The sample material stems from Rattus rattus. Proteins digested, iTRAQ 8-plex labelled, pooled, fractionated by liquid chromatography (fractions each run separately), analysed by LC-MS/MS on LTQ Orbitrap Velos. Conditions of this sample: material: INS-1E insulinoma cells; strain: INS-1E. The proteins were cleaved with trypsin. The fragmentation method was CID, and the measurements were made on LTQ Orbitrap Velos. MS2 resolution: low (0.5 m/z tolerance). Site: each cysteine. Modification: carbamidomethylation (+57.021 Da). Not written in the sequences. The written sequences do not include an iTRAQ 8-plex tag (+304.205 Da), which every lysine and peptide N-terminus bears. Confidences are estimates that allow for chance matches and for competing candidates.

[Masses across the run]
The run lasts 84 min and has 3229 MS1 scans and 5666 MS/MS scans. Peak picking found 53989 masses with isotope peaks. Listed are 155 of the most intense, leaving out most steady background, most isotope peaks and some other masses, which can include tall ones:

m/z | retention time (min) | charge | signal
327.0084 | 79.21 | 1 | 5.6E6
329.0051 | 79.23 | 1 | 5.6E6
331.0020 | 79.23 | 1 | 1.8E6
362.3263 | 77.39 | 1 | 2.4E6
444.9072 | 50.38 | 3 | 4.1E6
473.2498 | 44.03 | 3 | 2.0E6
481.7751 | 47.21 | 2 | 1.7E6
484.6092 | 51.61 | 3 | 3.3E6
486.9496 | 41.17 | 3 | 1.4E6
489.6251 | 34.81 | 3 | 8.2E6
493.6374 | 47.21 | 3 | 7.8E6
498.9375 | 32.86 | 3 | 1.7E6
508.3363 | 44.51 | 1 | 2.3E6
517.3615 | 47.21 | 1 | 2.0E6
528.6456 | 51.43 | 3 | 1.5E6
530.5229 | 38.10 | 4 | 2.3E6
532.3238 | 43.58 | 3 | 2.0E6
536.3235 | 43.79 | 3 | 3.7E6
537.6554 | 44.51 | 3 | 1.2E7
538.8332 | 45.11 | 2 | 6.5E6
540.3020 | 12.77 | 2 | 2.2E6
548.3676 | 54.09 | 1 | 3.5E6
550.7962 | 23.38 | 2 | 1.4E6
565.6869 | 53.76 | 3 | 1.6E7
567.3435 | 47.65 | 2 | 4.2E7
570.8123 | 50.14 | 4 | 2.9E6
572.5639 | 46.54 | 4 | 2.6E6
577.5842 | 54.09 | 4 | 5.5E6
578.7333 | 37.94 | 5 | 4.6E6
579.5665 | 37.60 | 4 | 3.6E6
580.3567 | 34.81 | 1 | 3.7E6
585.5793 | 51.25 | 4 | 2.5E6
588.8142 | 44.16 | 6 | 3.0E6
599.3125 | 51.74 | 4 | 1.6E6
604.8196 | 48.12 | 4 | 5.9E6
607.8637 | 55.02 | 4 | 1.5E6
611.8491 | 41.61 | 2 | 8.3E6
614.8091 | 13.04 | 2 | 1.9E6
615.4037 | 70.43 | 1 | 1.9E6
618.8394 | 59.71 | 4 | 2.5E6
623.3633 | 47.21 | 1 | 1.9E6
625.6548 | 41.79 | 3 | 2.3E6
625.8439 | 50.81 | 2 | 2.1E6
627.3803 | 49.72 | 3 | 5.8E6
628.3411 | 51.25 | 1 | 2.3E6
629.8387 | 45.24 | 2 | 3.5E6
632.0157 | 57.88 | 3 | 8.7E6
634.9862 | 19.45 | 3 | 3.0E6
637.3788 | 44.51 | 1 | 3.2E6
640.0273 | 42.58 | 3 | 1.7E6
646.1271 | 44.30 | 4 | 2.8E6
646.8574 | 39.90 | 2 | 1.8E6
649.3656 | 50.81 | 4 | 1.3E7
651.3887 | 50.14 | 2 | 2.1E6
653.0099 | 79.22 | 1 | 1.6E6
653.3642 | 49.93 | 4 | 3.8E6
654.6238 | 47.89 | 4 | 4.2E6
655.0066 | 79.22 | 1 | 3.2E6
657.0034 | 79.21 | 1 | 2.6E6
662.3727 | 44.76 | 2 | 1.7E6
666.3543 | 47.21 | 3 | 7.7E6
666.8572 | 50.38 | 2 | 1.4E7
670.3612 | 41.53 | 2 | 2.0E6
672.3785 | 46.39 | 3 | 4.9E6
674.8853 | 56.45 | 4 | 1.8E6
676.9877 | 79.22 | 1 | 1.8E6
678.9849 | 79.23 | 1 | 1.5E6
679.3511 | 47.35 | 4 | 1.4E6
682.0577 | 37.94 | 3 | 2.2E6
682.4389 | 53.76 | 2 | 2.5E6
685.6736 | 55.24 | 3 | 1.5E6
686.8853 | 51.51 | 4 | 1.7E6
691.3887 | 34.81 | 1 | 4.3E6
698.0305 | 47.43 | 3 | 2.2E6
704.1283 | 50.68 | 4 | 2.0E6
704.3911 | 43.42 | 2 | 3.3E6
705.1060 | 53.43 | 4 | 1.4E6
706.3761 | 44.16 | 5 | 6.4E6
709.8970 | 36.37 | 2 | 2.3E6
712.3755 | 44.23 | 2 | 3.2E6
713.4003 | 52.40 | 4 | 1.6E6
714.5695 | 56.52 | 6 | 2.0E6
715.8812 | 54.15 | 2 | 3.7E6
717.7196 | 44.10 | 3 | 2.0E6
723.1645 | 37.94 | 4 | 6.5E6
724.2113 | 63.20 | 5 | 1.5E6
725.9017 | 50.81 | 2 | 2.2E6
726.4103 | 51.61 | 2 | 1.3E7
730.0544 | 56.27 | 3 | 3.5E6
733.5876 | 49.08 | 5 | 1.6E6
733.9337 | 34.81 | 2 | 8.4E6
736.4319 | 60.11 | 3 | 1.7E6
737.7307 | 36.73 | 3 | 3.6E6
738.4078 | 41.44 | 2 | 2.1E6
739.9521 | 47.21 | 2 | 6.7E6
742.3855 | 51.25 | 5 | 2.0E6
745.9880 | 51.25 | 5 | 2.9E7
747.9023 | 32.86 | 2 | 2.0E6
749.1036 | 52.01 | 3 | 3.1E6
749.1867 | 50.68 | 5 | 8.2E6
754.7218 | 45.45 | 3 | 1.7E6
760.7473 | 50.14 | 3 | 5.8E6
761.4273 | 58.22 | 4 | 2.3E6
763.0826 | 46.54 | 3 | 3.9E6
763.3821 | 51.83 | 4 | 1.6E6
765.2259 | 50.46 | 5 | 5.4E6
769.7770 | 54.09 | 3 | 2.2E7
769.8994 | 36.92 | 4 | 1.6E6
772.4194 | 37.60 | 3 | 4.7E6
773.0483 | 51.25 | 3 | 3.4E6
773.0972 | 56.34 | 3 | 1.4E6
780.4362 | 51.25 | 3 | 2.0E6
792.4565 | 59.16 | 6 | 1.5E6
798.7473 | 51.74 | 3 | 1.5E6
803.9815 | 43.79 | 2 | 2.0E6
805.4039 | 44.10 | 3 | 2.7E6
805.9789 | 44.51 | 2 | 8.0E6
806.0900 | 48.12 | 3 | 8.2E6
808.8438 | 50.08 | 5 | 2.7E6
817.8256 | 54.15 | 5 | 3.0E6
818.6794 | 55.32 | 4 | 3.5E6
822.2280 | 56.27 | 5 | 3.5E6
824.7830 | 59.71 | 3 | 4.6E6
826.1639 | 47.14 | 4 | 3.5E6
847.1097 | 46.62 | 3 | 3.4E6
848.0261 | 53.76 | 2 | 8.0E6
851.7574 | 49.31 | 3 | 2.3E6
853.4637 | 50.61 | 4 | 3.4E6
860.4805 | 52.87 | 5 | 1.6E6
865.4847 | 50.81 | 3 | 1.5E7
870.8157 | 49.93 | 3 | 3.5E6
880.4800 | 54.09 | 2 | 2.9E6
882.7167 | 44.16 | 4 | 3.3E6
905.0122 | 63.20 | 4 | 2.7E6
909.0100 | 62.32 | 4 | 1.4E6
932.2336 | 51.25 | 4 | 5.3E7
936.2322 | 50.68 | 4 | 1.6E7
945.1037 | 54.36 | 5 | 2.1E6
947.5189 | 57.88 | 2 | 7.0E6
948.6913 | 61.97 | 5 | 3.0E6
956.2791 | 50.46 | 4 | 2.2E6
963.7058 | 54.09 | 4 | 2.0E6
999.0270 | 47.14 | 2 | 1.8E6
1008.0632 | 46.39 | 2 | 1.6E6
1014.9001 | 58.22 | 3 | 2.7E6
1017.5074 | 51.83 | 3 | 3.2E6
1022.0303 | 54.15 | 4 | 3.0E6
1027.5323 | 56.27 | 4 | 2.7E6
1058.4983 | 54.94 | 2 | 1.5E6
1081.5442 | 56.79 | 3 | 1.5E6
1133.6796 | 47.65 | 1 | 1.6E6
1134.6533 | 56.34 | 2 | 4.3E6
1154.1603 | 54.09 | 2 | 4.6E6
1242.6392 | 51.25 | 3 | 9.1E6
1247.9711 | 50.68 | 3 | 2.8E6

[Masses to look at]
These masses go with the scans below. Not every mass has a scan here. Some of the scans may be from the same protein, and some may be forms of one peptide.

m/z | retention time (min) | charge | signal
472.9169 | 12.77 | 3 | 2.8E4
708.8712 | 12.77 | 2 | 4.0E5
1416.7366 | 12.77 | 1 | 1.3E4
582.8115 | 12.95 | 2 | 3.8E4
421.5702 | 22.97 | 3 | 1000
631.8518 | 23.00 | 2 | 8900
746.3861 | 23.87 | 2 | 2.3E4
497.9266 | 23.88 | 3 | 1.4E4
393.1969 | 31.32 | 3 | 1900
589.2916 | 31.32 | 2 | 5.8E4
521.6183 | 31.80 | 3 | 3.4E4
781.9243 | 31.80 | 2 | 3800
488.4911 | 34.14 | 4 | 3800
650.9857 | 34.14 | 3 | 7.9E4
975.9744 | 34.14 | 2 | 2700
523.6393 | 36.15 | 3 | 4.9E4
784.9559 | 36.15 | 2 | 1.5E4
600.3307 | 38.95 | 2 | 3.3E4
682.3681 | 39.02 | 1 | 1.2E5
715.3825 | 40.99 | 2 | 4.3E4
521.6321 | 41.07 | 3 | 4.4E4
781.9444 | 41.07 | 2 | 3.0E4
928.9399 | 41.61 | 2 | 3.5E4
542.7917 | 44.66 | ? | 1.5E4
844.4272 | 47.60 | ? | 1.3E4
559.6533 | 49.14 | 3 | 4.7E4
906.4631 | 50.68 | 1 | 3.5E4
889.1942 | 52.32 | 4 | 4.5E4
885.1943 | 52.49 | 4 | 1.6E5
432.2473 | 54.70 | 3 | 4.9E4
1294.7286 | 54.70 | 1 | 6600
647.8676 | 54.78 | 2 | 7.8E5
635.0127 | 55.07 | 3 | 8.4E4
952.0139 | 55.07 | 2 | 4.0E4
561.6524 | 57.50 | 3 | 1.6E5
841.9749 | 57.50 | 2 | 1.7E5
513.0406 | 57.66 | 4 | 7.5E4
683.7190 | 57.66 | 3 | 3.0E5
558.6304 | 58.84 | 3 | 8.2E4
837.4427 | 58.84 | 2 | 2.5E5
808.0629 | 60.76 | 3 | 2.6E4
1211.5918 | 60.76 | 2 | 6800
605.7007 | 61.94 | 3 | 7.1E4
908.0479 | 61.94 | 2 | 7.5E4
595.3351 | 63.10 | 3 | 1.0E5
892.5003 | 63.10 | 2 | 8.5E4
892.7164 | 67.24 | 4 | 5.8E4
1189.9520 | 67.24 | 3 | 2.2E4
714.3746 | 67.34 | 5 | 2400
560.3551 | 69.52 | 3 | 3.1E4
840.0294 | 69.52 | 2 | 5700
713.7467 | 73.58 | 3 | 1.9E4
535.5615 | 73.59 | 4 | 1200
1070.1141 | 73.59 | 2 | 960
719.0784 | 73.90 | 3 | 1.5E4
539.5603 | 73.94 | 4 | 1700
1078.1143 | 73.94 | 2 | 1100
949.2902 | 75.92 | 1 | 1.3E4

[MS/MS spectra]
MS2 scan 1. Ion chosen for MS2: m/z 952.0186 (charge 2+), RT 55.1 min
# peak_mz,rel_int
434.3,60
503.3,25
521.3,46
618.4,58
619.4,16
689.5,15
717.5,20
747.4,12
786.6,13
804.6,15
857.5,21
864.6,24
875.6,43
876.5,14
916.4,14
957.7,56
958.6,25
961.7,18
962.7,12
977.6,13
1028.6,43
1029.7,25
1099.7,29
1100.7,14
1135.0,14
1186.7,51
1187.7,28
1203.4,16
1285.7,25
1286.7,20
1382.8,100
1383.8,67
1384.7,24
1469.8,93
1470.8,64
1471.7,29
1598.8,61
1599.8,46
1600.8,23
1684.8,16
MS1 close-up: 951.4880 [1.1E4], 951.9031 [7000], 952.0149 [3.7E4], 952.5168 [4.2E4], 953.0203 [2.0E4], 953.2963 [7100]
First choice: ESPVSAAPLEGLICR 99%
Fragment matches: 1382.8: y13; 1469.8: y14; 1383.8: y13 13C; 1470.8: y14 13C; 434.3: b1; 618.4: y5 or b3; 957.7: y8; 1186.7: y11; 521.3: b2; 875.6: b6; 1028.6: y9; 1099.7: y10; 1187.7: y11 13C; 958.6: y8 13C; 1029.7: y9 13C; 1285.7: y12 or b10; 503.3: b2-H2O; 857.5: b6-H2O; 717.5: b4; 689.5: a4; 804.6: b5; 876.5: b6 13C; 1100.7: y10 13C; 786.6: b5-H2O; 747.4: y6

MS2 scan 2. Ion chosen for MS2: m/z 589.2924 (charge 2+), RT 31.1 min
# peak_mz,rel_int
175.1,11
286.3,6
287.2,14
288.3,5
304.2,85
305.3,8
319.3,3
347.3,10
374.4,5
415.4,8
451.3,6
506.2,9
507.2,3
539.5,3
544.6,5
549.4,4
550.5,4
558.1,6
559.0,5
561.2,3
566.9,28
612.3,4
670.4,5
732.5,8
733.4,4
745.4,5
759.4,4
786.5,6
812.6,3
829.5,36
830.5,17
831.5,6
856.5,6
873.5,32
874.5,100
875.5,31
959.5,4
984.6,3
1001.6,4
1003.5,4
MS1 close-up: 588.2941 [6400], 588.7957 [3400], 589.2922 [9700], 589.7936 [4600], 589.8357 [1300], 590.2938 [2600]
First choice: SGYFDER 99%
Fragment matches: 874.5: b5; 304.2: y2; 875.5: b5 13C; 287.2: y2-NH3; 175.1: y1; 286.3: y2-H2O; 856.5: b5-H2O; 786.5: y6; 1003.5: b6; 612.3: b3; 549.4: y4-NH3; 759.4: b4

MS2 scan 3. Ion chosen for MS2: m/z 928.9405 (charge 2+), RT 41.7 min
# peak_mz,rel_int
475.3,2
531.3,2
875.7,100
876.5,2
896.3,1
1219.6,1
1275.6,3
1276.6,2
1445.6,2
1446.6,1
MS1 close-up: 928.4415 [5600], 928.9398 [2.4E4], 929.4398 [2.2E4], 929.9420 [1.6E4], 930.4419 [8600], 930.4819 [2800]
First choice: not identified

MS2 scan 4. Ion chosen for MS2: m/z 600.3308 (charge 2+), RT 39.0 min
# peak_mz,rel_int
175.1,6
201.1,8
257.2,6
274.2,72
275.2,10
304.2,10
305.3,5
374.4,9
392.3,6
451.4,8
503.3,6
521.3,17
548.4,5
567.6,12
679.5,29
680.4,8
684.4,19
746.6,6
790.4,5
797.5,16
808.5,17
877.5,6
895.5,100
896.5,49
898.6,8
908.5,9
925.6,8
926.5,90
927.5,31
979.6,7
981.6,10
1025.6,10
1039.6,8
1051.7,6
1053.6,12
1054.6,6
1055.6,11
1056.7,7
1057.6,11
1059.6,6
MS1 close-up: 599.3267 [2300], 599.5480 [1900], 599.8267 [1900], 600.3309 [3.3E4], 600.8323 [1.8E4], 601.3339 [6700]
First choice: SEYLEVR 99%
Fragment matches: 926.5: b5; 274.2: y2; 927.5: b5 13C; 679.5: y5; 684.4: b3; 521.3: b2; 808.5: y6; 797.5: b4; 1025.6: b6; 908.5: b5-H2O; 680.4: y5 13C; 898.6: a5; 175.1: y1; 503.3: b2-H2O; 257.2: y2-NH3; 392.3: b1; 790.4: y6-H2O

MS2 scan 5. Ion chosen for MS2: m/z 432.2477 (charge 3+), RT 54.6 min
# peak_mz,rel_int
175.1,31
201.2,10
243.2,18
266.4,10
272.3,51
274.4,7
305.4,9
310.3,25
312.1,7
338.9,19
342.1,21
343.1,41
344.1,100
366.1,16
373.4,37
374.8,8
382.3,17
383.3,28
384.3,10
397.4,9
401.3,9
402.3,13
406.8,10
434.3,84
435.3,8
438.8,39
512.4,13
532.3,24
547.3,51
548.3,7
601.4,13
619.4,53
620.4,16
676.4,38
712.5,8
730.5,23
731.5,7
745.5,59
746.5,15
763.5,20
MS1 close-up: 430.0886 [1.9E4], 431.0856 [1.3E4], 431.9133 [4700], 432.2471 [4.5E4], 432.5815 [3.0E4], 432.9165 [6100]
First choice: ELESLFPR 99%
Fragment matches: 434.3: b1; 745.5: b4-H2O; 619.4: y5; 547.3: b2; 272.3: y2; 438.8: b5^2; 676.4: b3; 373.4: b4-H2O^2; 175.1: y1; 310.3: y5^2; 532.3: y4; 730.5: y6-H2O; 763.5: b4; 338.9: b3^2; 382.3: b4^2; 620.4: y5 13C; 746.5: b4-H2O 13C; 601.4: y5-H2O; 512.4: b6^2; 401.3: y3-H2O; 374.8: y6^2; 435.3: b1 13C; 731.5: y6-H2O 13C; 548.3: b2 13C; 274.4: b2^2

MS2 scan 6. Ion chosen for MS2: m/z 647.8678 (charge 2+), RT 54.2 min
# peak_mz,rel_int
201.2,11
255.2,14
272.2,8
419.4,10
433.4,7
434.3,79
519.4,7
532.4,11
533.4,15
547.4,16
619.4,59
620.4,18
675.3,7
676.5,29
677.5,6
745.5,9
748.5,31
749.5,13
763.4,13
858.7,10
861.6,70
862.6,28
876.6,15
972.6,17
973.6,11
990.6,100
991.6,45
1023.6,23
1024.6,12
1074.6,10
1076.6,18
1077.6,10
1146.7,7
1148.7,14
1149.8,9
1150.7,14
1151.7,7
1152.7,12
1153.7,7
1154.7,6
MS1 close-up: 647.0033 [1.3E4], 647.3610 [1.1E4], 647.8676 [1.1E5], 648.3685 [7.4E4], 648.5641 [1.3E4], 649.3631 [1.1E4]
The same neutral mass as scan 5, in a different charge state and at about the same time. Shared peaks include scan 5's b1, b2, b3, b4, y2, y4 and y5.
First choice: ELESLFPR 99%
Fragment matches: 434.3: b1; 861.6: y7; 619.4: y5; 748.5: y6; 676.5: b3; 862.6: y7 13C; 1023.6: b6; 620.4: y5 13C; 547.4: b2; 876.6: b5; 255.2: y2-NH3; 763.4: b4; 749.5: y6 13C; 1024.6: b6 13C; 532.4: y4; 419.4: y3; 745.5: b4-H2O; 272.2: y2; 519.4: a2; 677.5: b3 13C

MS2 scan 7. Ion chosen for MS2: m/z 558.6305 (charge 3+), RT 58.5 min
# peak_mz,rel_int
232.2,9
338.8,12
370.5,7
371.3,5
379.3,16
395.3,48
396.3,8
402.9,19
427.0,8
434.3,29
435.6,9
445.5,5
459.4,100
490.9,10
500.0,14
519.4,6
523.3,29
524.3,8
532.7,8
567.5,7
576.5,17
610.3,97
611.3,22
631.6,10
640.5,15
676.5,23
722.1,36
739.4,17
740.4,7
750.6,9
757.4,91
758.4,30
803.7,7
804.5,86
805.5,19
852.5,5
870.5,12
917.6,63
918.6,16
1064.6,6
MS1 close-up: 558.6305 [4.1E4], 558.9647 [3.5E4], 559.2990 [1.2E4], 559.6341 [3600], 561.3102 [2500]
First choice: ELEQLFSQYGR 99%
Fragment matches: 459.4: b5^2; 610.3: y5; 757.4: y6; 804.5: b4; 917.6: b5; 395.3: y3; 722.1: b9^2; 758.4: y6 13C; 434.3: b1; 523.3: y4; 676.5: b3; 611.3: y5 13C; 402.9: b4^2; 805.5: b4 13C; 576.5: b7^2; 739.4: y6-H2O; 379.3: y6^2; 918.6: b5 13C; 640.5: b8^2; 500.0: y8^2; 338.8: b3^2; 870.5: y7; 631.6: b8-H2O^2; 490.9: y8-H2O^2; 232.2: y2; 750.6: b10^2; 435.6: y7^2; 524.3: y4 13C; 532.7: b6^2; 396.3: y3 13C; 427.0: y7-H2O^2; 370.5: y6-H2O^2; 567.5: b7-H2O^2; 1064.6: b6; 519.4: a2; 852.5: y7-H2O

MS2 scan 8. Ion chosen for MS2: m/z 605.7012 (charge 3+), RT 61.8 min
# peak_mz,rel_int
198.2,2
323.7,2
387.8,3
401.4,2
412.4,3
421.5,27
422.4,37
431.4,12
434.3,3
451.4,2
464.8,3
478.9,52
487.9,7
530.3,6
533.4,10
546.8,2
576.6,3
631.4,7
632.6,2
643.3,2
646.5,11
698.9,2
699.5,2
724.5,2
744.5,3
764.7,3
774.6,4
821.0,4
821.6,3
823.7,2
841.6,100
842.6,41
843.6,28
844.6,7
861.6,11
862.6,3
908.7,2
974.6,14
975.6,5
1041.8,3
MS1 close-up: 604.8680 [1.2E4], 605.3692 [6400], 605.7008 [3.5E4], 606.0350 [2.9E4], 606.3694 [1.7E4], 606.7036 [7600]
First choice: EVLQSLPLTEIIR 99%
Fragment matches: 841.6: y7; 478.9: b6-H2O^2; 842.6: y7 13C; 421.5: y7^2; 974.6: b6; 431.4: b5^2; 646.5: b3; 861.6: b5; 533.4: b2; 487.9: b6^2; 631.4: y5; 530.3: y4; 975.6: b6 13C; 821.0: b12^2; 774.6: b4; 764.7: b11^2; 434.3: b1; 1041.8: y9; 412.4: y7-H2O^2; 862.6: b5 13C; 744.5: y6; 401.4: y3; 632.6: y5 13C

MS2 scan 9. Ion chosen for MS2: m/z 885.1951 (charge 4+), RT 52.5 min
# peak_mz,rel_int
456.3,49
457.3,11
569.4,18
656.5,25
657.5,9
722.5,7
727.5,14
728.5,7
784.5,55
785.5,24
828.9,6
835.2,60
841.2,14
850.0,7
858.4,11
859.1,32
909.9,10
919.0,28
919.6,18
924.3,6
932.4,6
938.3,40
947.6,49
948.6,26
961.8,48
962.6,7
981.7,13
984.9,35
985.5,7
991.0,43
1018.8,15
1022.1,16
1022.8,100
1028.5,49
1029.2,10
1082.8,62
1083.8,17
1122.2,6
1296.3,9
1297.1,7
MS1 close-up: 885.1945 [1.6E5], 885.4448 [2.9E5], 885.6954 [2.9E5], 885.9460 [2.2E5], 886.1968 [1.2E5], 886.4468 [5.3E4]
First choice: LRETEAHVCFEGLDSDPTGTAYGASIPLAR 90%
Fragment matches: 1082.8: b16^2; 784.5: y8; 456.3: y4; 947.6: y9; 1028.5: b26^3; 961.8: b24^3; 938.3: b23^3; 919.0: b22^3; 948.6: y9 13C; 656.5: y6; 785.5: y8 13C; 569.4: y5; 1018.8: y10; 727.5: y7; 841.2: b20^3; 981.7: b14^2; 457.3: y4 13C; 657.5: y6 13C; 1296.3: b21^2; 728.5: y7 13C; 924.3: b13^2

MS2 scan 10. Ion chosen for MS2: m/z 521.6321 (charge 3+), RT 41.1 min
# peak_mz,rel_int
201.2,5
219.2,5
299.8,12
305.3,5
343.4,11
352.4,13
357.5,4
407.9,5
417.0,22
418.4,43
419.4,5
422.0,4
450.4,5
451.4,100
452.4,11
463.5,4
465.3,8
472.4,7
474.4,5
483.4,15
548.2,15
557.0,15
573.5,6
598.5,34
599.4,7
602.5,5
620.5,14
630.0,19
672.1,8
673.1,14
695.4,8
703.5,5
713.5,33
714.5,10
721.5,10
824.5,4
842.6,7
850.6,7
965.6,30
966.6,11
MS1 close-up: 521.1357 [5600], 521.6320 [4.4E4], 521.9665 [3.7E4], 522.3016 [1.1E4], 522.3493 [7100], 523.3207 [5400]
First choice: ITTTEDFK 99%
Fragment matches: 451.4: y1; 418.4: b1; 598.5: y2; 713.5: y3; 965.6: b6; 417.0: b5-H2O^2; 557.0: b7^2; 483.4: b6^2; 620.5: b3; 352.4: b4-H2O^2; 299.8: y2^2; 966.6: b6 13C; 452.4: y1 13C; 714.5: y3 13C; 721.5: b4; 695.4: y3-H2O; 850.6: b5; 599.4: y2 13C; 472.4: y5^2; 842.6: y4; 573.5: y7^2; 419.4: b1 13C; 602.5: b3-H2O; 703.5: b4-H2O; 474.4: b6-H2O^2; 463.5: y5-H2O^2; 357.5: y3^2; 422.0: y4^2; 824.5: y4-H2O

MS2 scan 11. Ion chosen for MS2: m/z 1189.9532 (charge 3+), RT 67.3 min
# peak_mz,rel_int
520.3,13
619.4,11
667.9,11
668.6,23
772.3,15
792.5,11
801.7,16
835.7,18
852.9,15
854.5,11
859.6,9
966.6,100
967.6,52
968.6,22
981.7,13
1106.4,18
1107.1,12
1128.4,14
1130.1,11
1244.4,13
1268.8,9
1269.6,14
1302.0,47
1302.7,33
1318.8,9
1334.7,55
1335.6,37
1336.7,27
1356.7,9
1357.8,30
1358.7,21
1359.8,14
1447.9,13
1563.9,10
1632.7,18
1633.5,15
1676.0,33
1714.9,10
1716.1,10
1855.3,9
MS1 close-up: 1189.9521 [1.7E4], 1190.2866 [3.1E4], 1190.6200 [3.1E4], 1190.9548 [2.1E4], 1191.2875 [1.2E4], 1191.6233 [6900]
First choice: SGAVSFIPFM[Oxidation]PFISGFDLPQQEQCLK 90%
Fragment matches: 966.6: b7; 1334.7: y8; 967.6: b7 13C; 1302.0: y19^2; 1335.6: y8 13C; 1357.8: b10; 1358.7: b10 13C; 1106.4: y16^2; 835.7: b6-H2O or y4-NH3; 801.7: b12^2; 1447.9: y9; 981.7: y5; 1244.4: y18-H2O^2; 520.3: b3; 619.4: b4; 667.9: y8^2; 1716.1: b13 13C; 1714.9: b13

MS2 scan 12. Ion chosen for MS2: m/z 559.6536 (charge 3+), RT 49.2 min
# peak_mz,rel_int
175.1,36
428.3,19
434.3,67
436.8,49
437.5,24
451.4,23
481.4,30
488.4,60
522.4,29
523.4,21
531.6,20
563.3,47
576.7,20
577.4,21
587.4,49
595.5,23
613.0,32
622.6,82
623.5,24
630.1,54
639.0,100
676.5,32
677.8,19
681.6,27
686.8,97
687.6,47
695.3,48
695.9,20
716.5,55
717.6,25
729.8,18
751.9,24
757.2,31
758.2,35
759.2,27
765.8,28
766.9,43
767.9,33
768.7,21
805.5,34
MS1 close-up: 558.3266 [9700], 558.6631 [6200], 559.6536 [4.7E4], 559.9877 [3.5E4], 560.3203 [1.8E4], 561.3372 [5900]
First choice: EEIEREVSILR 99%
Fragment matches: 639.0: b8^2; 622.6: y10^2; 434.3: b1; 488.4: y4; 716.5: y6; 436.8: y7^2; 587.4: y5; 695.3: b9^2; 563.3: b2; 175.1: y1; 805.5: b4; 676.5: b3; 481.4: b5^2; 717.6: y6 13C; 751.9: b10^2; 595.5: b7^2

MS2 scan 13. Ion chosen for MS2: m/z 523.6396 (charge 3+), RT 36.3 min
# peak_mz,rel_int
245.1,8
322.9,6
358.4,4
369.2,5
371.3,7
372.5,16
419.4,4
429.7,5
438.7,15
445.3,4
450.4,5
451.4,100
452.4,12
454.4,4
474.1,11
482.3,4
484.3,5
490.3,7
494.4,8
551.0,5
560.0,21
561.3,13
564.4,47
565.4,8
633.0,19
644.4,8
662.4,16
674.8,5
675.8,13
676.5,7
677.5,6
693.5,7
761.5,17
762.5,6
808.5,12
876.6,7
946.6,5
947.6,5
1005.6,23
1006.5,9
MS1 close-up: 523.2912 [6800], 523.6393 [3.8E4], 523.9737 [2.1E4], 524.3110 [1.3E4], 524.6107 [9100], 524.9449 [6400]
First choice: NAATVDELK 99%
Fragment matches: 451.4: y1; 564.4: y2; 1005.6: b7; 560.0: b8^2; 761.5: b5; 372.5: b5-H2O^2; 662.4: b4; 438.7: b6^2; 561.3: b3; 808.5: y4; 452.4: y1 13C; 1006.5: b7 13C; 644.4: b4-H2O; 565.4: y2 13C; 494.4: b7-H2O^2; 676.5: y3-NH3; 490.3: b2; 693.5: y3; 876.6: b6; 762.5: b5 13C; 322.9: b4-H2O^2; 551.0: b8-H2O^2; 429.7: b6-H2O^2; 419.4: b1; 445.3: y5-H2O^2; 454.4: y5^2

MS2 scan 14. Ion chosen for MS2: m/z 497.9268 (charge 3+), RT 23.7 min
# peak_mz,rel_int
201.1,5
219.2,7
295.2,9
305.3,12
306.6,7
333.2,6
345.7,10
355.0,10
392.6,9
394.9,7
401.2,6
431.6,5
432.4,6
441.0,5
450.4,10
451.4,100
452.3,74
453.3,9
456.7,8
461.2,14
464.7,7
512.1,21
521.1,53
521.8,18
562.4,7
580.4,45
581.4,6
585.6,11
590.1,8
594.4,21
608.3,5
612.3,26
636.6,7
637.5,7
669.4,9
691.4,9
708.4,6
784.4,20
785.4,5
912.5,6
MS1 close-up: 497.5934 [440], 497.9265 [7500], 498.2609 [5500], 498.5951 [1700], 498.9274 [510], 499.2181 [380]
First choice: FCGDQEK 99%
Fragment matches: 451.4: y1; 521.1: y6^2; 580.4: y2; 612.3: b2; 594.4: b2-H2O; 784.4: b4; 355.0: y3^2; 669.4: b3; 691.4: y3-NH3; 392.6: b4^2; 456.7: b5^2; 562.4: y2-H2O; 581.4: y2 13C; 912.5: b5; 708.4: y3; 441.0: y5^2; 785.4: b4 13C

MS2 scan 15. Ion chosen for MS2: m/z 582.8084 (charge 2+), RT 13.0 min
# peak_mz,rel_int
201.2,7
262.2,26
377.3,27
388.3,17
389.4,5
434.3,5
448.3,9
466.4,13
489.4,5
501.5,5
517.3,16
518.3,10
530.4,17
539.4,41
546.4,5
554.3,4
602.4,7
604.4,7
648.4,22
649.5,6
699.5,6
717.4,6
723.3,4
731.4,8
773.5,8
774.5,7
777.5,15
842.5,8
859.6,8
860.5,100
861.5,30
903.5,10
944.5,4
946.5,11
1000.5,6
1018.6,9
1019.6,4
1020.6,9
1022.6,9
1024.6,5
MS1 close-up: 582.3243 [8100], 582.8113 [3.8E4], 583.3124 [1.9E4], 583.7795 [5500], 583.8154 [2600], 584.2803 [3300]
First choice: not identified

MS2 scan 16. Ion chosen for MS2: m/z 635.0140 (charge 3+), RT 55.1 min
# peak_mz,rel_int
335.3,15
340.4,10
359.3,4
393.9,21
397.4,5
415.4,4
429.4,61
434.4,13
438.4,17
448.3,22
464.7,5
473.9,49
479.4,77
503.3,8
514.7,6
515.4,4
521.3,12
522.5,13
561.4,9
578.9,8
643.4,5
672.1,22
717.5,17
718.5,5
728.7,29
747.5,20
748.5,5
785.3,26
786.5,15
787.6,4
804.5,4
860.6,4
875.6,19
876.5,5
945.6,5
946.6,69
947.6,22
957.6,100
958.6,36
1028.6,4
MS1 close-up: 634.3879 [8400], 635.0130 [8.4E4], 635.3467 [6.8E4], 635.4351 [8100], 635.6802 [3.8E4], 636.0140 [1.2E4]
The same neutral mass as scan 1, at another charge and at about the same time. Shared peaks include that scan's b1, b2, b4, b5, b6, y6, y8 and y9.
First choice: ESPVSAAPLEGLICR 99%
Fragment matches: 957.6: y8; 479.4: y8^2; 946.6: b7; 473.9: b7^2; 958.6: y8 13C; 728.7: b12^2; 785.3: b13^2; 448.3: y3; 947.6: b7 13C; 672.1: b11^2; 747.5: y6; 875.6: b6; 717.5: b4; 438.4: b6^2; 335.3: y2; 434.4: b1; 522.5: b8^2; 521.3: b2; 561.4: y4; 503.3: b2-H2O; 578.9: b9^2; 748.5: y6 13C; 876.5: b6 13C; 718.5: b4 13C; 804.5: b5; 860.6: y7; 1028.6: y9

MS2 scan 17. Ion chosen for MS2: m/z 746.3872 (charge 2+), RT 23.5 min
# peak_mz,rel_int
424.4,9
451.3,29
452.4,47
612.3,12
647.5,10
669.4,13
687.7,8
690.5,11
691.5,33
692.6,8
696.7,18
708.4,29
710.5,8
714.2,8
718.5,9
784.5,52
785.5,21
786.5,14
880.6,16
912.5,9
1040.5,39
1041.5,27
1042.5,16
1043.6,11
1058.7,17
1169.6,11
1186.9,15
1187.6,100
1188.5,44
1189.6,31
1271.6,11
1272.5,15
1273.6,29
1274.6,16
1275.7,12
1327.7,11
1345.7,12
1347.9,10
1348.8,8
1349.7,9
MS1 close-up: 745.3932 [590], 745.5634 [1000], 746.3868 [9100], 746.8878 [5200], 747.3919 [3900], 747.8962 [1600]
Same neutral mass as scan 14, at another charge and at about the same time. Shared peaks include that scan's b2, b3, b4, b5, y1 and y3.
First choice: FCGDQEK 99%
Fragment matches: 784.5: b4; 452.4: b1; 1040.5: y6; 691.5: y3-NH3; 708.4: y3; 451.3: y1; 1041.5: b6; 785.5: b4 13C; 880.6: y5; 1042.5: b6 13C; 669.4: b3; 612.3: b2; 690.5: y3-H2O; 912.5: b5; 424.4: a1; 692.6: y3-NH3 13C

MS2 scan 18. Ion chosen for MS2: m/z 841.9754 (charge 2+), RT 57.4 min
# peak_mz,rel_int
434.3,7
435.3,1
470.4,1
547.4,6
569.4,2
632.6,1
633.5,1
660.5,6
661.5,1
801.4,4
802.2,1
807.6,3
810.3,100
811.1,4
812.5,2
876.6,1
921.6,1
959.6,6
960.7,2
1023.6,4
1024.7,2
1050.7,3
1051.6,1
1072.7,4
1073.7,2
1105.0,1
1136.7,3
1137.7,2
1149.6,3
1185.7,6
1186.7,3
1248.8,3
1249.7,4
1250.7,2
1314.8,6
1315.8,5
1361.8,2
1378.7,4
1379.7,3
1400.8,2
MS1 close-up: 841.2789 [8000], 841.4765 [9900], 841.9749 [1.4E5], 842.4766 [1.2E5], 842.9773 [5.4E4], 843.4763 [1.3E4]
First choice: ELLFNEVVIM[Oxidation]R 99%
Fragment matches: 434.3: b1; 660.5: b3; 547.4: b2; 1249.7: y10; 1023.6: y8; 1050.7: b6; 1136.7: y9; 807.6: b4; 1248.8: b8; 1149.6: b7; 1250.7: y10 13C; 1024.7: y8 13C; 1361.8: b9; 1137.7: y9 13C; 921.6: b5; 1051.6: b6 13C; 435.3: y3; 661.5: b3 13C

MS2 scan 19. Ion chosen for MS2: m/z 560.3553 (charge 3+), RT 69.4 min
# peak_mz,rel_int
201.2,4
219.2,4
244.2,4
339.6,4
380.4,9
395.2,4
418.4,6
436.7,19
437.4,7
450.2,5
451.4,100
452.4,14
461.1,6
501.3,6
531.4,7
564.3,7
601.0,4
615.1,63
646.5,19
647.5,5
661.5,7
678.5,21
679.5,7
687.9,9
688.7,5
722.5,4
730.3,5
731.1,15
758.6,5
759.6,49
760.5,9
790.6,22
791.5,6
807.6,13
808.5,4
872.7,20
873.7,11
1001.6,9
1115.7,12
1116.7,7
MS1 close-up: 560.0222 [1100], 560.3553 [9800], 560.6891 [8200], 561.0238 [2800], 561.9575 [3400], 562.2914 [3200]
First choice: LLDLIENLK 99%
Fragment matches: 451.4: y1; 615.1: b8^2; 759.6: b4; 790.6: y4-NH3; 678.5: y3; 872.7: b5; 646.5: b3; 436.7: b5^2; 452.4: y1 13C; 807.6: y4; 1115.7: b7; 873.7: b5 13C; 380.4: b4^2; 1001.6: b6; 760.5: b4 13C; 661.5: y3-NH3; 1116.7: b7 13C; 531.4: b2; 564.3: y2; 679.5: y3 13C; 791.5: y4-NH3 13C; 461.1: y5^2; 501.3: b6^2; 418.4: b1; 647.5: b3 13C; 808.5: y4 13C

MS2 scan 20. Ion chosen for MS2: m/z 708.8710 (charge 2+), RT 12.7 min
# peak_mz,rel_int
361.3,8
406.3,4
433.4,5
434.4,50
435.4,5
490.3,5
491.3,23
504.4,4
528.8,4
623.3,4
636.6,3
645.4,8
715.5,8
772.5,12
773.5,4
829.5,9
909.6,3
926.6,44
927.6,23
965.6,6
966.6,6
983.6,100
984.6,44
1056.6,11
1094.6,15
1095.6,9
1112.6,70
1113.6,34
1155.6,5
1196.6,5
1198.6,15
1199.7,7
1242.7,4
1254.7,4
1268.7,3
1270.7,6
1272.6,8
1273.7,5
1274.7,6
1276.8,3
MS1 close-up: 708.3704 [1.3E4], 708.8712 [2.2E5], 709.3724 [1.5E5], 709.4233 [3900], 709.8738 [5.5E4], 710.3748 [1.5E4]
First choice: EGPGGPQEVSR 99%
Fragment matches: 983.6: y10; 434.4: b1; 926.6: y9; 984.6: y10 13C; 927.6: b7; 491.3: b2; 772.5: y7; 1056.6: b8; 829.5: y8; 361.3: y3; 715.5: y6; 645.4: b4; 966.6: y10-NH3; 965.6: y10-H2O; 490.3: y4; 435.4: b1 13C; 1155.6: b9; 773.5: y7 13C; 406.3: a1; 1242.7: b10

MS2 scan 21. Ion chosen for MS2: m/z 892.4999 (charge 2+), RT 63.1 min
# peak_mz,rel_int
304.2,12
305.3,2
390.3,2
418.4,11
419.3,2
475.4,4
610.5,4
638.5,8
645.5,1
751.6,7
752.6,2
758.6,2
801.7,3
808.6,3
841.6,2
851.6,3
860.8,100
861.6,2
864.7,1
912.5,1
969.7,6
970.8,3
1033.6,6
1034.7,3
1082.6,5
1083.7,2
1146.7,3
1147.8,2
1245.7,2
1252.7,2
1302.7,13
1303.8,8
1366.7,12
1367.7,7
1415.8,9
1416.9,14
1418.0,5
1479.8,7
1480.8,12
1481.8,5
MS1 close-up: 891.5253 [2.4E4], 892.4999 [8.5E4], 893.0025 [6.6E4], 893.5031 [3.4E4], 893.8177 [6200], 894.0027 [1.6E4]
First choice: IGYLGAM[Oxidation]LLLDER 99%
Fragment matches: 1480.8: b11; 1366.7: y12; 304.2: y2; 418.4: b1; 638.5: b3; 1367.7: y12 13C; 751.6: b4; 1033.6: y9; 1481.8: b11 13C; 475.4: b2; 610.5: a3; 1146.7: y10; 851.6: a6; 808.6: b5; 1034.7: y9 13C; 419.3: y3; 390.3: a1; 758.6: y6; 1147.8: y10 13C; 752.6: b4 13C; 645.5: y5

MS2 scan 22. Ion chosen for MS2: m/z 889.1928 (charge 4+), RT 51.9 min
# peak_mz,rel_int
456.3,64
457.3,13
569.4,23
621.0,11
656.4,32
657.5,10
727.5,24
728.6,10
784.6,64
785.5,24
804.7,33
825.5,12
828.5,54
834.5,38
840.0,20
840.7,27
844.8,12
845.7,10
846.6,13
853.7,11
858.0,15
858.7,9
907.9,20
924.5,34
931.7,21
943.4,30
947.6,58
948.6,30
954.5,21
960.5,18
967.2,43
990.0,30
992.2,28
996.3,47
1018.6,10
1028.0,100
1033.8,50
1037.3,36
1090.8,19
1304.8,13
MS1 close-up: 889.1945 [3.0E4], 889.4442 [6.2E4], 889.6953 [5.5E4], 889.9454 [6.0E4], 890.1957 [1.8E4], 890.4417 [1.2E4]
First choice: LRETEAH[Oxidation]VCFEGLDSDPTGTAYGASIPLAR 20%; or LRETEAHVCFEGLDSDP[Oxidation]TGTAYGASIPLAR 10%
Fragment matches (top candidate): 456.3: y4; 784.6: y8; 947.6: y9; 1033.8: b26^3; 996.3: y20^2; 967.2: b24^3; 924.5: b22^3; 656.4: y6; 948.6: y9 13C; 943.4: b23^3; 727.5: y7; 785.5: y8 13C; 569.4: y5; 931.7: y19^2; 1090.8: b16^2; 457.3: y4 13C; 846.6: y17^2; 1018.6: y10; 657.5: y6 13C; 728.6: y7 13C

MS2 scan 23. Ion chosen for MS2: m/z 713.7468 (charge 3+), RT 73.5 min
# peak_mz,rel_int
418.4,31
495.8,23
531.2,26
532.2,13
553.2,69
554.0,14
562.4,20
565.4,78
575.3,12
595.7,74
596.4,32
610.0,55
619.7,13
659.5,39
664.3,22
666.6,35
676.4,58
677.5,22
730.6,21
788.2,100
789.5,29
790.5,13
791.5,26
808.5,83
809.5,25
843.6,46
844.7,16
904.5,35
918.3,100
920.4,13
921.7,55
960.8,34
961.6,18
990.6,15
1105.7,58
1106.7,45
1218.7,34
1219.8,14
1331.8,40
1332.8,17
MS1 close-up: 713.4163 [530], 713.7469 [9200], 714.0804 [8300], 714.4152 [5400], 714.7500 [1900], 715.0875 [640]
First choice: LLQALM[Oxidation]DILNEKN 99%
Fragment matches: 788.2: b11^2; 808.5: y4; 565.4: y2; 553.2: b7^2; 1105.7: b7; 921.7: y5; 610.0: b8^2; 843.6: b5; 1106.7: b7 13C; 1331.8: b9; 659.5: b3; 666.6: b9^2; 1218.7: b8; 418.4: b1; 791.5: y4-NH3; 809.5: y4 13C; 495.8: b6^2; 730.6: b4; 1332.8: b9 13C; 844.7: b5 13C; 990.6: b6; 1219.8: b8 13C; 575.3: y7^2

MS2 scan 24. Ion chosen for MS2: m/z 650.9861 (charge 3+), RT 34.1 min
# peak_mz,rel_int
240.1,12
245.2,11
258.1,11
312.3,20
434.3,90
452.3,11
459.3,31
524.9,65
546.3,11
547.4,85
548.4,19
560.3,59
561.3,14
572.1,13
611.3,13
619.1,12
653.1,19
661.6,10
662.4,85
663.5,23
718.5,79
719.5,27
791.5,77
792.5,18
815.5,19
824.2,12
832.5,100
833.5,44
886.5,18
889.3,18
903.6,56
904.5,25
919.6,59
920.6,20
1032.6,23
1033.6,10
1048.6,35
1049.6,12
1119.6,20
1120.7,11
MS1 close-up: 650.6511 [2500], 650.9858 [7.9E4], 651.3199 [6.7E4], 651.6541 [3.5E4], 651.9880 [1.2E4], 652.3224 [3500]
First choice: EIDEQEANASTFHR 99%
Fragment matches: 832.5: y7; 434.3: b1; 662.4: b3; 547.4: b2; 718.5: y6; 791.5: b4; 524.9: b6^2; 560.3: y4 or b7^2; 919.6: b5; 903.6: y8; 833.5: y7 13C; 1048.6: b6; 459.3: y3; 719.5: y6 13C; 904.5: y8 13C; 663.5: b3 13C; 1032.6: y9; 1119.6: b7; 920.6: b5 13C; 312.3: y2; 548.4: b2 13C; 815.5: y7-NH3; 653.1: b9^2; 886.5: y8-NH3; 792.5: b4 13C; 889.3: b13^2; 572.1: y10-H2O^2; 1049.6: b6 13C; 1120.7: b7 13C; 452.3: y8^2; 1033.6: y9 13C

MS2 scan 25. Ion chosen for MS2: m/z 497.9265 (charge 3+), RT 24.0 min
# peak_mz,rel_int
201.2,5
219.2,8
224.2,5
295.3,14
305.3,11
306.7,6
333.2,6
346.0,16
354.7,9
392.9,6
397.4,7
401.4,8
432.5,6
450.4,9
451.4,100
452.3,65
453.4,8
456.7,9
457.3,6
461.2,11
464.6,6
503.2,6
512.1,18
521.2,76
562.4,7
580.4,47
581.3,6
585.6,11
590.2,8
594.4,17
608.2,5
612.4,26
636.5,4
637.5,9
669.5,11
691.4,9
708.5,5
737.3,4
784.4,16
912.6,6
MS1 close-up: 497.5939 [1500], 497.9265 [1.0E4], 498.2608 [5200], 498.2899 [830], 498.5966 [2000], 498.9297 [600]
The same precursor as scan 14 and at about the same time. Shared peaks include that scan's b4, b4^2, b5, b5^2, y1, y2, y3 and y3^2.
First choice: FCGDQEK 99%
Fragment matches: 451.4: y1; 521.2: b6^2 or y6^2; 580.4: y2; 612.4: b2; 594.4: b2-H2O; 784.4: b4; 669.5: b3; 354.7: y3^2; 456.7: b5^2; 691.4: y3-NH3; 562.4: y2-H2O; 392.9: b4^2; 912.6: b5; 581.3: y2 13C; 708.5: y3

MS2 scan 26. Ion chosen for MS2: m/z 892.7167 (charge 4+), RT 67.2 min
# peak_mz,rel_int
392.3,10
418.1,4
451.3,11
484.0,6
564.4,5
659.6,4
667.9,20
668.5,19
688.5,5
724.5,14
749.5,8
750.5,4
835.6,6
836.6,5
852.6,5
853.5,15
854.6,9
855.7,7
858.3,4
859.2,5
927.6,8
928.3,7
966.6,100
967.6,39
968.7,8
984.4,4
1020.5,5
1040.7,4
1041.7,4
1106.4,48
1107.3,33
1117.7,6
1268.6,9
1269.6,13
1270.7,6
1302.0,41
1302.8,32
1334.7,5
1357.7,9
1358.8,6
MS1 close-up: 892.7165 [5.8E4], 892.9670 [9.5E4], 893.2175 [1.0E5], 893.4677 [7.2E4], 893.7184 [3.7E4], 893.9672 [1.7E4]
Same neutral mass as scan 11, at another charge and at about the same time. Shared peaks include scan 11's b7, b10, y8, y8^2, y16^2 and y19^2.
First choice: SGAVSFIPFM[Oxidation]PFISGFDLPQQEQCLK 90%
Fragment matches: 966.6: b7; 1106.4: y16^2; 1302.0: y19^2; 967.6: b7 13C; 667.9: y8^2; 853.5: b6; 724.5: y3; 451.3: y1; 392.3: b1; 1357.7: b10; 854.6: b6 13C; 927.6: y13^2; 1117.7: b18^2; 564.4: y2; 1334.7: y8; 852.6: y4; 688.5: b5-H2O; 858.3: b13^2

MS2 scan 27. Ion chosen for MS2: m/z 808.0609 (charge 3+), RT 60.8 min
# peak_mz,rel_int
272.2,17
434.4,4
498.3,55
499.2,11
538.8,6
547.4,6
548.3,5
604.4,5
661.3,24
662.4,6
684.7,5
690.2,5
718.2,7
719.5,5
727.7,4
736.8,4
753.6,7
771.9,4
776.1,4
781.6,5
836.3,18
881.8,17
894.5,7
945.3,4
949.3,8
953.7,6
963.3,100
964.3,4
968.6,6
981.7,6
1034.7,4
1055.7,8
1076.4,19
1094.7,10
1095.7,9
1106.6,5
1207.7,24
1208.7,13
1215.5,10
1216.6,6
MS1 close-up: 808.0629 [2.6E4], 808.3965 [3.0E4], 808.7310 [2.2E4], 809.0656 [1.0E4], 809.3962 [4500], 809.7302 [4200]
First choice: ELSM[Oxidation]LSLICSCFYPEPR 99%
Fragment matches: 963.3: b13^2; 498.3: y4; 661.3: y5; 1207.7: b8; 1076.4: b15^2; 881.8: b12^2; 272.2: y2; 1208.7: b8 13C; 499.2: y4 13C; 1215.5: y9; 1094.7: b7; 1095.7: b7 13C; 894.5: b5; 662.4: y5 13C; 1216.6: y9 13C; 547.4: b2; 968.6: y7; 981.7: b6; 604.4: b8^2; 781.6: b4; 434.4: b1

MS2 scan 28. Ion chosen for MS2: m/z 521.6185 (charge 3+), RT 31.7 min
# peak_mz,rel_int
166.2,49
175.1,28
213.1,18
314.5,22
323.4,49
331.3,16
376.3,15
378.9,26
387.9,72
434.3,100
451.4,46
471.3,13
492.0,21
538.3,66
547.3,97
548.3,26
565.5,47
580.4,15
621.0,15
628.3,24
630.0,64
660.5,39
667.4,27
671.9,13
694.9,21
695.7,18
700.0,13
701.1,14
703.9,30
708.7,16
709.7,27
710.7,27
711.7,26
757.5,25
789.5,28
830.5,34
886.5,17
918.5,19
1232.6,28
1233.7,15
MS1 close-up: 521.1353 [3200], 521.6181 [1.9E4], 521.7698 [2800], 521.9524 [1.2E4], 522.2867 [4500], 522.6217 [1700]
First choice: EILEENAERR 99%
Fragment matches: 434.3: b1; 547.3: b2; 387.9: y6^2; 323.4: y5^2; 166.2: y2^2; 565.5: y9^2; 660.5: b3; 1232.6: b8; 789.5: b4; 175.1: y1; 548.3: b2 13C; 378.9: y6-H2O^2; 757.5: y6-NH3; 628.3: y5-NH3; 694.9: b9^2; 918.5: b5; 886.5: y7-NH3; 331.3: y2; 1233.7: b8 13C

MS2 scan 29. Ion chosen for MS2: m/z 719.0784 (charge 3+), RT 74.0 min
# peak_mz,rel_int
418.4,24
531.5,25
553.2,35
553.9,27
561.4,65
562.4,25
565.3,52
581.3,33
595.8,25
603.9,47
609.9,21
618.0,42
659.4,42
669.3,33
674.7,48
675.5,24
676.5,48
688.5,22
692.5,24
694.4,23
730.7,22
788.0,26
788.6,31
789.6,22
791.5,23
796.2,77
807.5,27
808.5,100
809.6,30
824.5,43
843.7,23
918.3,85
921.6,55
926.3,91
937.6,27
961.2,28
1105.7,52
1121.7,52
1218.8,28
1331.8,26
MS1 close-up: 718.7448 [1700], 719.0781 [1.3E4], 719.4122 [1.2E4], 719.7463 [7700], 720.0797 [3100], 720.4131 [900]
Relative to scan 23, this peptide measures about 15.99 Da heavier. The peaks in common include that scan's b1, b3, b5, y2, y4 and y5. Moved by the same mass, divided by the ion's charge: scan 23's b7 to 1121.7, b7^2 to 561.4, b8^2 to 618.0, b9^2 to 674.7, b11^2 to 796.2.
First choice: LLQALM[Dioxidation]DILNEKN 90%
Fragment matches: 808.5: y4; 796.2: b11^2; 561.4: b7^2; 921.6: y5; 565.3: y2; 1121.7: b7; 674.7: b9^2; 659.4: b3; 618.0: b8^2; 809.6: y4 13C; 531.5: b2; 418.4: b1; 843.7: b5; 694.4: y3; 791.5: y4-NH3

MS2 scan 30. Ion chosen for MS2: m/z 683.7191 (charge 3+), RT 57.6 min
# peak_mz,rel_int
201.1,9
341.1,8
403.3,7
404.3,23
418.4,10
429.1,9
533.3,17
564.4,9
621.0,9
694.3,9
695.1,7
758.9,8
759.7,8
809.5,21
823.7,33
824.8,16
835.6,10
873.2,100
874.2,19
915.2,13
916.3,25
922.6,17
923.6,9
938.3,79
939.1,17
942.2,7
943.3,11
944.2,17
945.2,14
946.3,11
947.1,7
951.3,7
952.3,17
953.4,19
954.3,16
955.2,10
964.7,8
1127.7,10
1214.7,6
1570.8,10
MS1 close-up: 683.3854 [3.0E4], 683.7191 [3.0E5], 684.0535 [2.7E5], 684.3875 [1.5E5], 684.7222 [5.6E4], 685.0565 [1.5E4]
First choice: VEEFLYEKLDR 99%
Fragment matches: 938.3: b10^2; 823.7: y10^2; 404.3: b1; 809.5: b4; 922.6: b5; 533.3: b2; 418.4: y4^2; 835.6: y4; 1127.7: y6; 564.4: y6^2; 621.0: y7^2; 923.6: b5 13C; 694.3: y8^2; 758.9: y9^2; 964.7: y5; 403.3: y3; 1214.7: b7

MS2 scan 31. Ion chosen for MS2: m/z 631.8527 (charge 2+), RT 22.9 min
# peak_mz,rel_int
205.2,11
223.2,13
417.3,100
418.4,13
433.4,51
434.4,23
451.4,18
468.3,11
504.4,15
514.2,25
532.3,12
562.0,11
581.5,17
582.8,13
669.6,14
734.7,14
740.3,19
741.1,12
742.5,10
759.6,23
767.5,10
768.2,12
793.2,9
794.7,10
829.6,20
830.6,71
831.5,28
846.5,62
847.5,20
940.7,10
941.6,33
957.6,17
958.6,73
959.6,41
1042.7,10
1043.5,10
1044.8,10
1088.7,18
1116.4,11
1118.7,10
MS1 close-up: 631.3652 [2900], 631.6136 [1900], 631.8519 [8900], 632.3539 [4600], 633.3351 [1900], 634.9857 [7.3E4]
First choice: QAQVDLER 99%
Fragment matches: 417.3: y3; 830.6: y7; 846.5: b5; 433.4: b1; 941.6: b6-H2O; 831.5: y7 13C; 759.6: y6; 829.6: b5-NH3; 847.5: b5 13C; 1088.7: b7; 504.4: b2; 418.4: y3 13C; 532.3: y4

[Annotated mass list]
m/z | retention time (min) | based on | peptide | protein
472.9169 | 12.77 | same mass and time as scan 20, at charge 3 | EGPGGPQEVSR | Pak4
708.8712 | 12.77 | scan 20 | EGPGGPQEVSR | Pak4
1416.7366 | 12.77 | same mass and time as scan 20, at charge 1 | EGPGGPQEVSR | Pak4
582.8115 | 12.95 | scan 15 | not assigned | -
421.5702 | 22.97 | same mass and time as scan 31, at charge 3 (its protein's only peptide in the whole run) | QAQVDLER | Hip1 (rests on one peptide)
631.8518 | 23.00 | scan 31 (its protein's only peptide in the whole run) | QAQVDLER | Hip1 (rests on one peptide)
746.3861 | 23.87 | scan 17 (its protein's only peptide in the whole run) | FCGDQEK | Pofut2 (rests on one peptide)
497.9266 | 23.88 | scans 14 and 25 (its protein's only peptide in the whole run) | FCGDQEK | Pofut2 (rests on one peptide)
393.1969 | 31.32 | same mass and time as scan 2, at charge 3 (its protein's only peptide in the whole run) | SGYFDER | Ckmt1 (rests on one peptide)
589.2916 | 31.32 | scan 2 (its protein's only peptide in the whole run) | SGYFDER | Ckmt1 (rests on one peptide)
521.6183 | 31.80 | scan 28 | EILEENAERR | Kif20b
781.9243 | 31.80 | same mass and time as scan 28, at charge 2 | EILEENAERR | Kif20b
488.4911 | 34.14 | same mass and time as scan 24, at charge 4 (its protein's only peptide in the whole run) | EIDEQEANASTFHR | Herc2 (rests on one peptide)
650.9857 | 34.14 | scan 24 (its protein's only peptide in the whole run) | EIDEQEANASTFHR | Herc2 (rests on one peptide)
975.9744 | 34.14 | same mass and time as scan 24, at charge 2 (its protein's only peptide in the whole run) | EIDEQEANASTFHR | Herc2 (rests on one peptide)
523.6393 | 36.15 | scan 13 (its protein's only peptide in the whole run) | NAATVDELK | Sgip1 (rests on one peptide)
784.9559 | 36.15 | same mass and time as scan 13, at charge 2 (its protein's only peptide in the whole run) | NAATVDELK | Sgip1 (rests on one peptide)
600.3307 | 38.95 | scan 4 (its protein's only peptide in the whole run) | SEYLEVR | Pola1 (rests on one peptide)
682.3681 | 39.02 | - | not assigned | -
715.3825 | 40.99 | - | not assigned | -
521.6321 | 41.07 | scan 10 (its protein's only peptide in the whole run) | ITTTEDFK | Setd2 (rests on one peptide)
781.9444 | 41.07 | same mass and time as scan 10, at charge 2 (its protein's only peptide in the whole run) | ITTTEDFK | Setd2 (rests on one peptide)
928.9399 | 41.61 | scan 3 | not assigned | -
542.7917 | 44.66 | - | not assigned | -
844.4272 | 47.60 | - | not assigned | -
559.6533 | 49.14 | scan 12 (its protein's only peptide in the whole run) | EEIEREVSILR | Dapk3 (rests on one peptide)
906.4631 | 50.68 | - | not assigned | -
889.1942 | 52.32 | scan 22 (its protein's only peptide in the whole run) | LRETEAH[Oxidation]VCFEGLDSDPTGTAYGASIPLAR (only a guess) | Suox, if the peptide is right (rests on one peptide)
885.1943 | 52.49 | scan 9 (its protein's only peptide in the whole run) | LRETEAHVCFEGLDSDPTGTAYGASIPLAR | Suox (rests on one peptide)
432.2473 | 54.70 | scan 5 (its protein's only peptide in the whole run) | ELESLFPR | Tbcd (rests on one peptide)
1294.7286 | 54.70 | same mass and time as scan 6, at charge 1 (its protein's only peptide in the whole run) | ELESLFPR | Tbcd (rests on one peptide)
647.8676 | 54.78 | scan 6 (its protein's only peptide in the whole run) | ELESLFPR | Tbcd (rests on one peptide)
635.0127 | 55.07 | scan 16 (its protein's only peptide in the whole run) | ESPVSAAPLEGLICR | Ncor1 (rests on one peptide)
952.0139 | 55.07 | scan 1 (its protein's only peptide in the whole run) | ESPVSAAPLEGLICR | Ncor1 (rests on one peptide)
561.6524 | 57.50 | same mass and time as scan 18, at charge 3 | ELLFNEVVIM[Oxidation]R | Pak4
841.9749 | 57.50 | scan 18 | ELLFNEVVIM[Oxidation]R | Pak4
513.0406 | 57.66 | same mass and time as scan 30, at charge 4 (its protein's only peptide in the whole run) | VEEFLYEKLDR | Sh3glb2 (rests on one peptide)
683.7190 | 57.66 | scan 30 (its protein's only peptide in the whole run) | VEEFLYEKLDR | Sh3glb2 (rests on one peptide)
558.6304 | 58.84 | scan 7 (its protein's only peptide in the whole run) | ELEQLFSQYGR | Elavl2 (or a close relative) (rests on one peptide)
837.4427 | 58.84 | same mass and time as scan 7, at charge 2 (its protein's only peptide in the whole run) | ELEQLFSQYGR | Elavl2 (or a close relative) (rests on one peptide)
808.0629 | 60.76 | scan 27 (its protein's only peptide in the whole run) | ELSM[Oxidation]LSLICSCFYPEPR | Stmn2 (rests on one peptide)
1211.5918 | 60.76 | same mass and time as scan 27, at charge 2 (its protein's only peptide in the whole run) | ELSM[Oxidation]LSLICSCFYPEPR | Stmn2 (rests on one peptide)
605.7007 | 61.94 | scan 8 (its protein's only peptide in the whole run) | EVLQSLPLTEIIR | Stat2 (rests on one peptide)
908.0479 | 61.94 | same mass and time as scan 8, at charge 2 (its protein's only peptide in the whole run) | EVLQSLPLTEIIR | Stat2 (rests on one peptide)
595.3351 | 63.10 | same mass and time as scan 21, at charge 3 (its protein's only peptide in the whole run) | IGYLGAM[Oxidation]LLLDER | Ap1g1 (rests on one peptide)
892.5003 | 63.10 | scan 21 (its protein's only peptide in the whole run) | IGYLGAM[Oxidation]LLLDER | Ap1g1 (rests on one peptide)
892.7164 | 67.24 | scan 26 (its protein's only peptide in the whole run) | SGAVSFIPFM[Oxidation]PFISGFDLPQQEQCLK | Ifi47 (rests on one peptide)
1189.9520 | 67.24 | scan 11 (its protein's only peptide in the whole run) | SGAVSFIPFM[Oxidation]PFISGFDLPQQEQCLK | Ifi47 (rests on one peptide)
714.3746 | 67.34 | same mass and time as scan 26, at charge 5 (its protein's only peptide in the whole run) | SGAVSFIPFM[Oxidation]PFISGFDLPQQEQCLK | Ifi47 (rests on one peptide)
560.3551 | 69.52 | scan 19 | LLDLIENLK | Kif20b
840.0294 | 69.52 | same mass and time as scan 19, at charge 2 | LLDLIENLK | Kif20b
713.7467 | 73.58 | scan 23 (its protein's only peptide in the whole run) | LLQALM[Oxidation]DILNEKN | Pcsk1 (rests on one peptide)
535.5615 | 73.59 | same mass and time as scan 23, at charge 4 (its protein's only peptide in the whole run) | LLQALM[Oxidation]DILNEKN | Pcsk1 (rests on one peptide)
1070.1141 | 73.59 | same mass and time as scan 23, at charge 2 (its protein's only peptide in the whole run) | LLQALM[Oxidation]DILNEKN | Pcsk1 (rests on one peptide)
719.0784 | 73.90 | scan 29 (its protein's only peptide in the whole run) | LLQALM[Dioxidation]DILNEKN | Pcsk1 (rests on one peptide)
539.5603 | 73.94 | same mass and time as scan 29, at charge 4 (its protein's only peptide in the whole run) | LLQALM[Dioxidation]DILNEKN | Pcsk1 (rests on one peptide)
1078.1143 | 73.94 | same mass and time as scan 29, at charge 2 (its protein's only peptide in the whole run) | LLQALM[Dioxidation]DILNEKN | Pcsk1 (rests on one peptide)
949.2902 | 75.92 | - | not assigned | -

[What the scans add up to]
- Scans 18 and 20: 2 peptides of non-specific serine/threonine protein kinase (Pak4, F7FL63, Rattus norvegicus). These scans cover residues 165-175 and 363-373 of its 593 residues.
- Scans 19 and 28: 2 peptides of Kinesin family member 20B (Kif20b, A0A8I6AFD4, Rattus norvegicus). These scans cover residues 575-583 and 628-637 of its 1781 residues.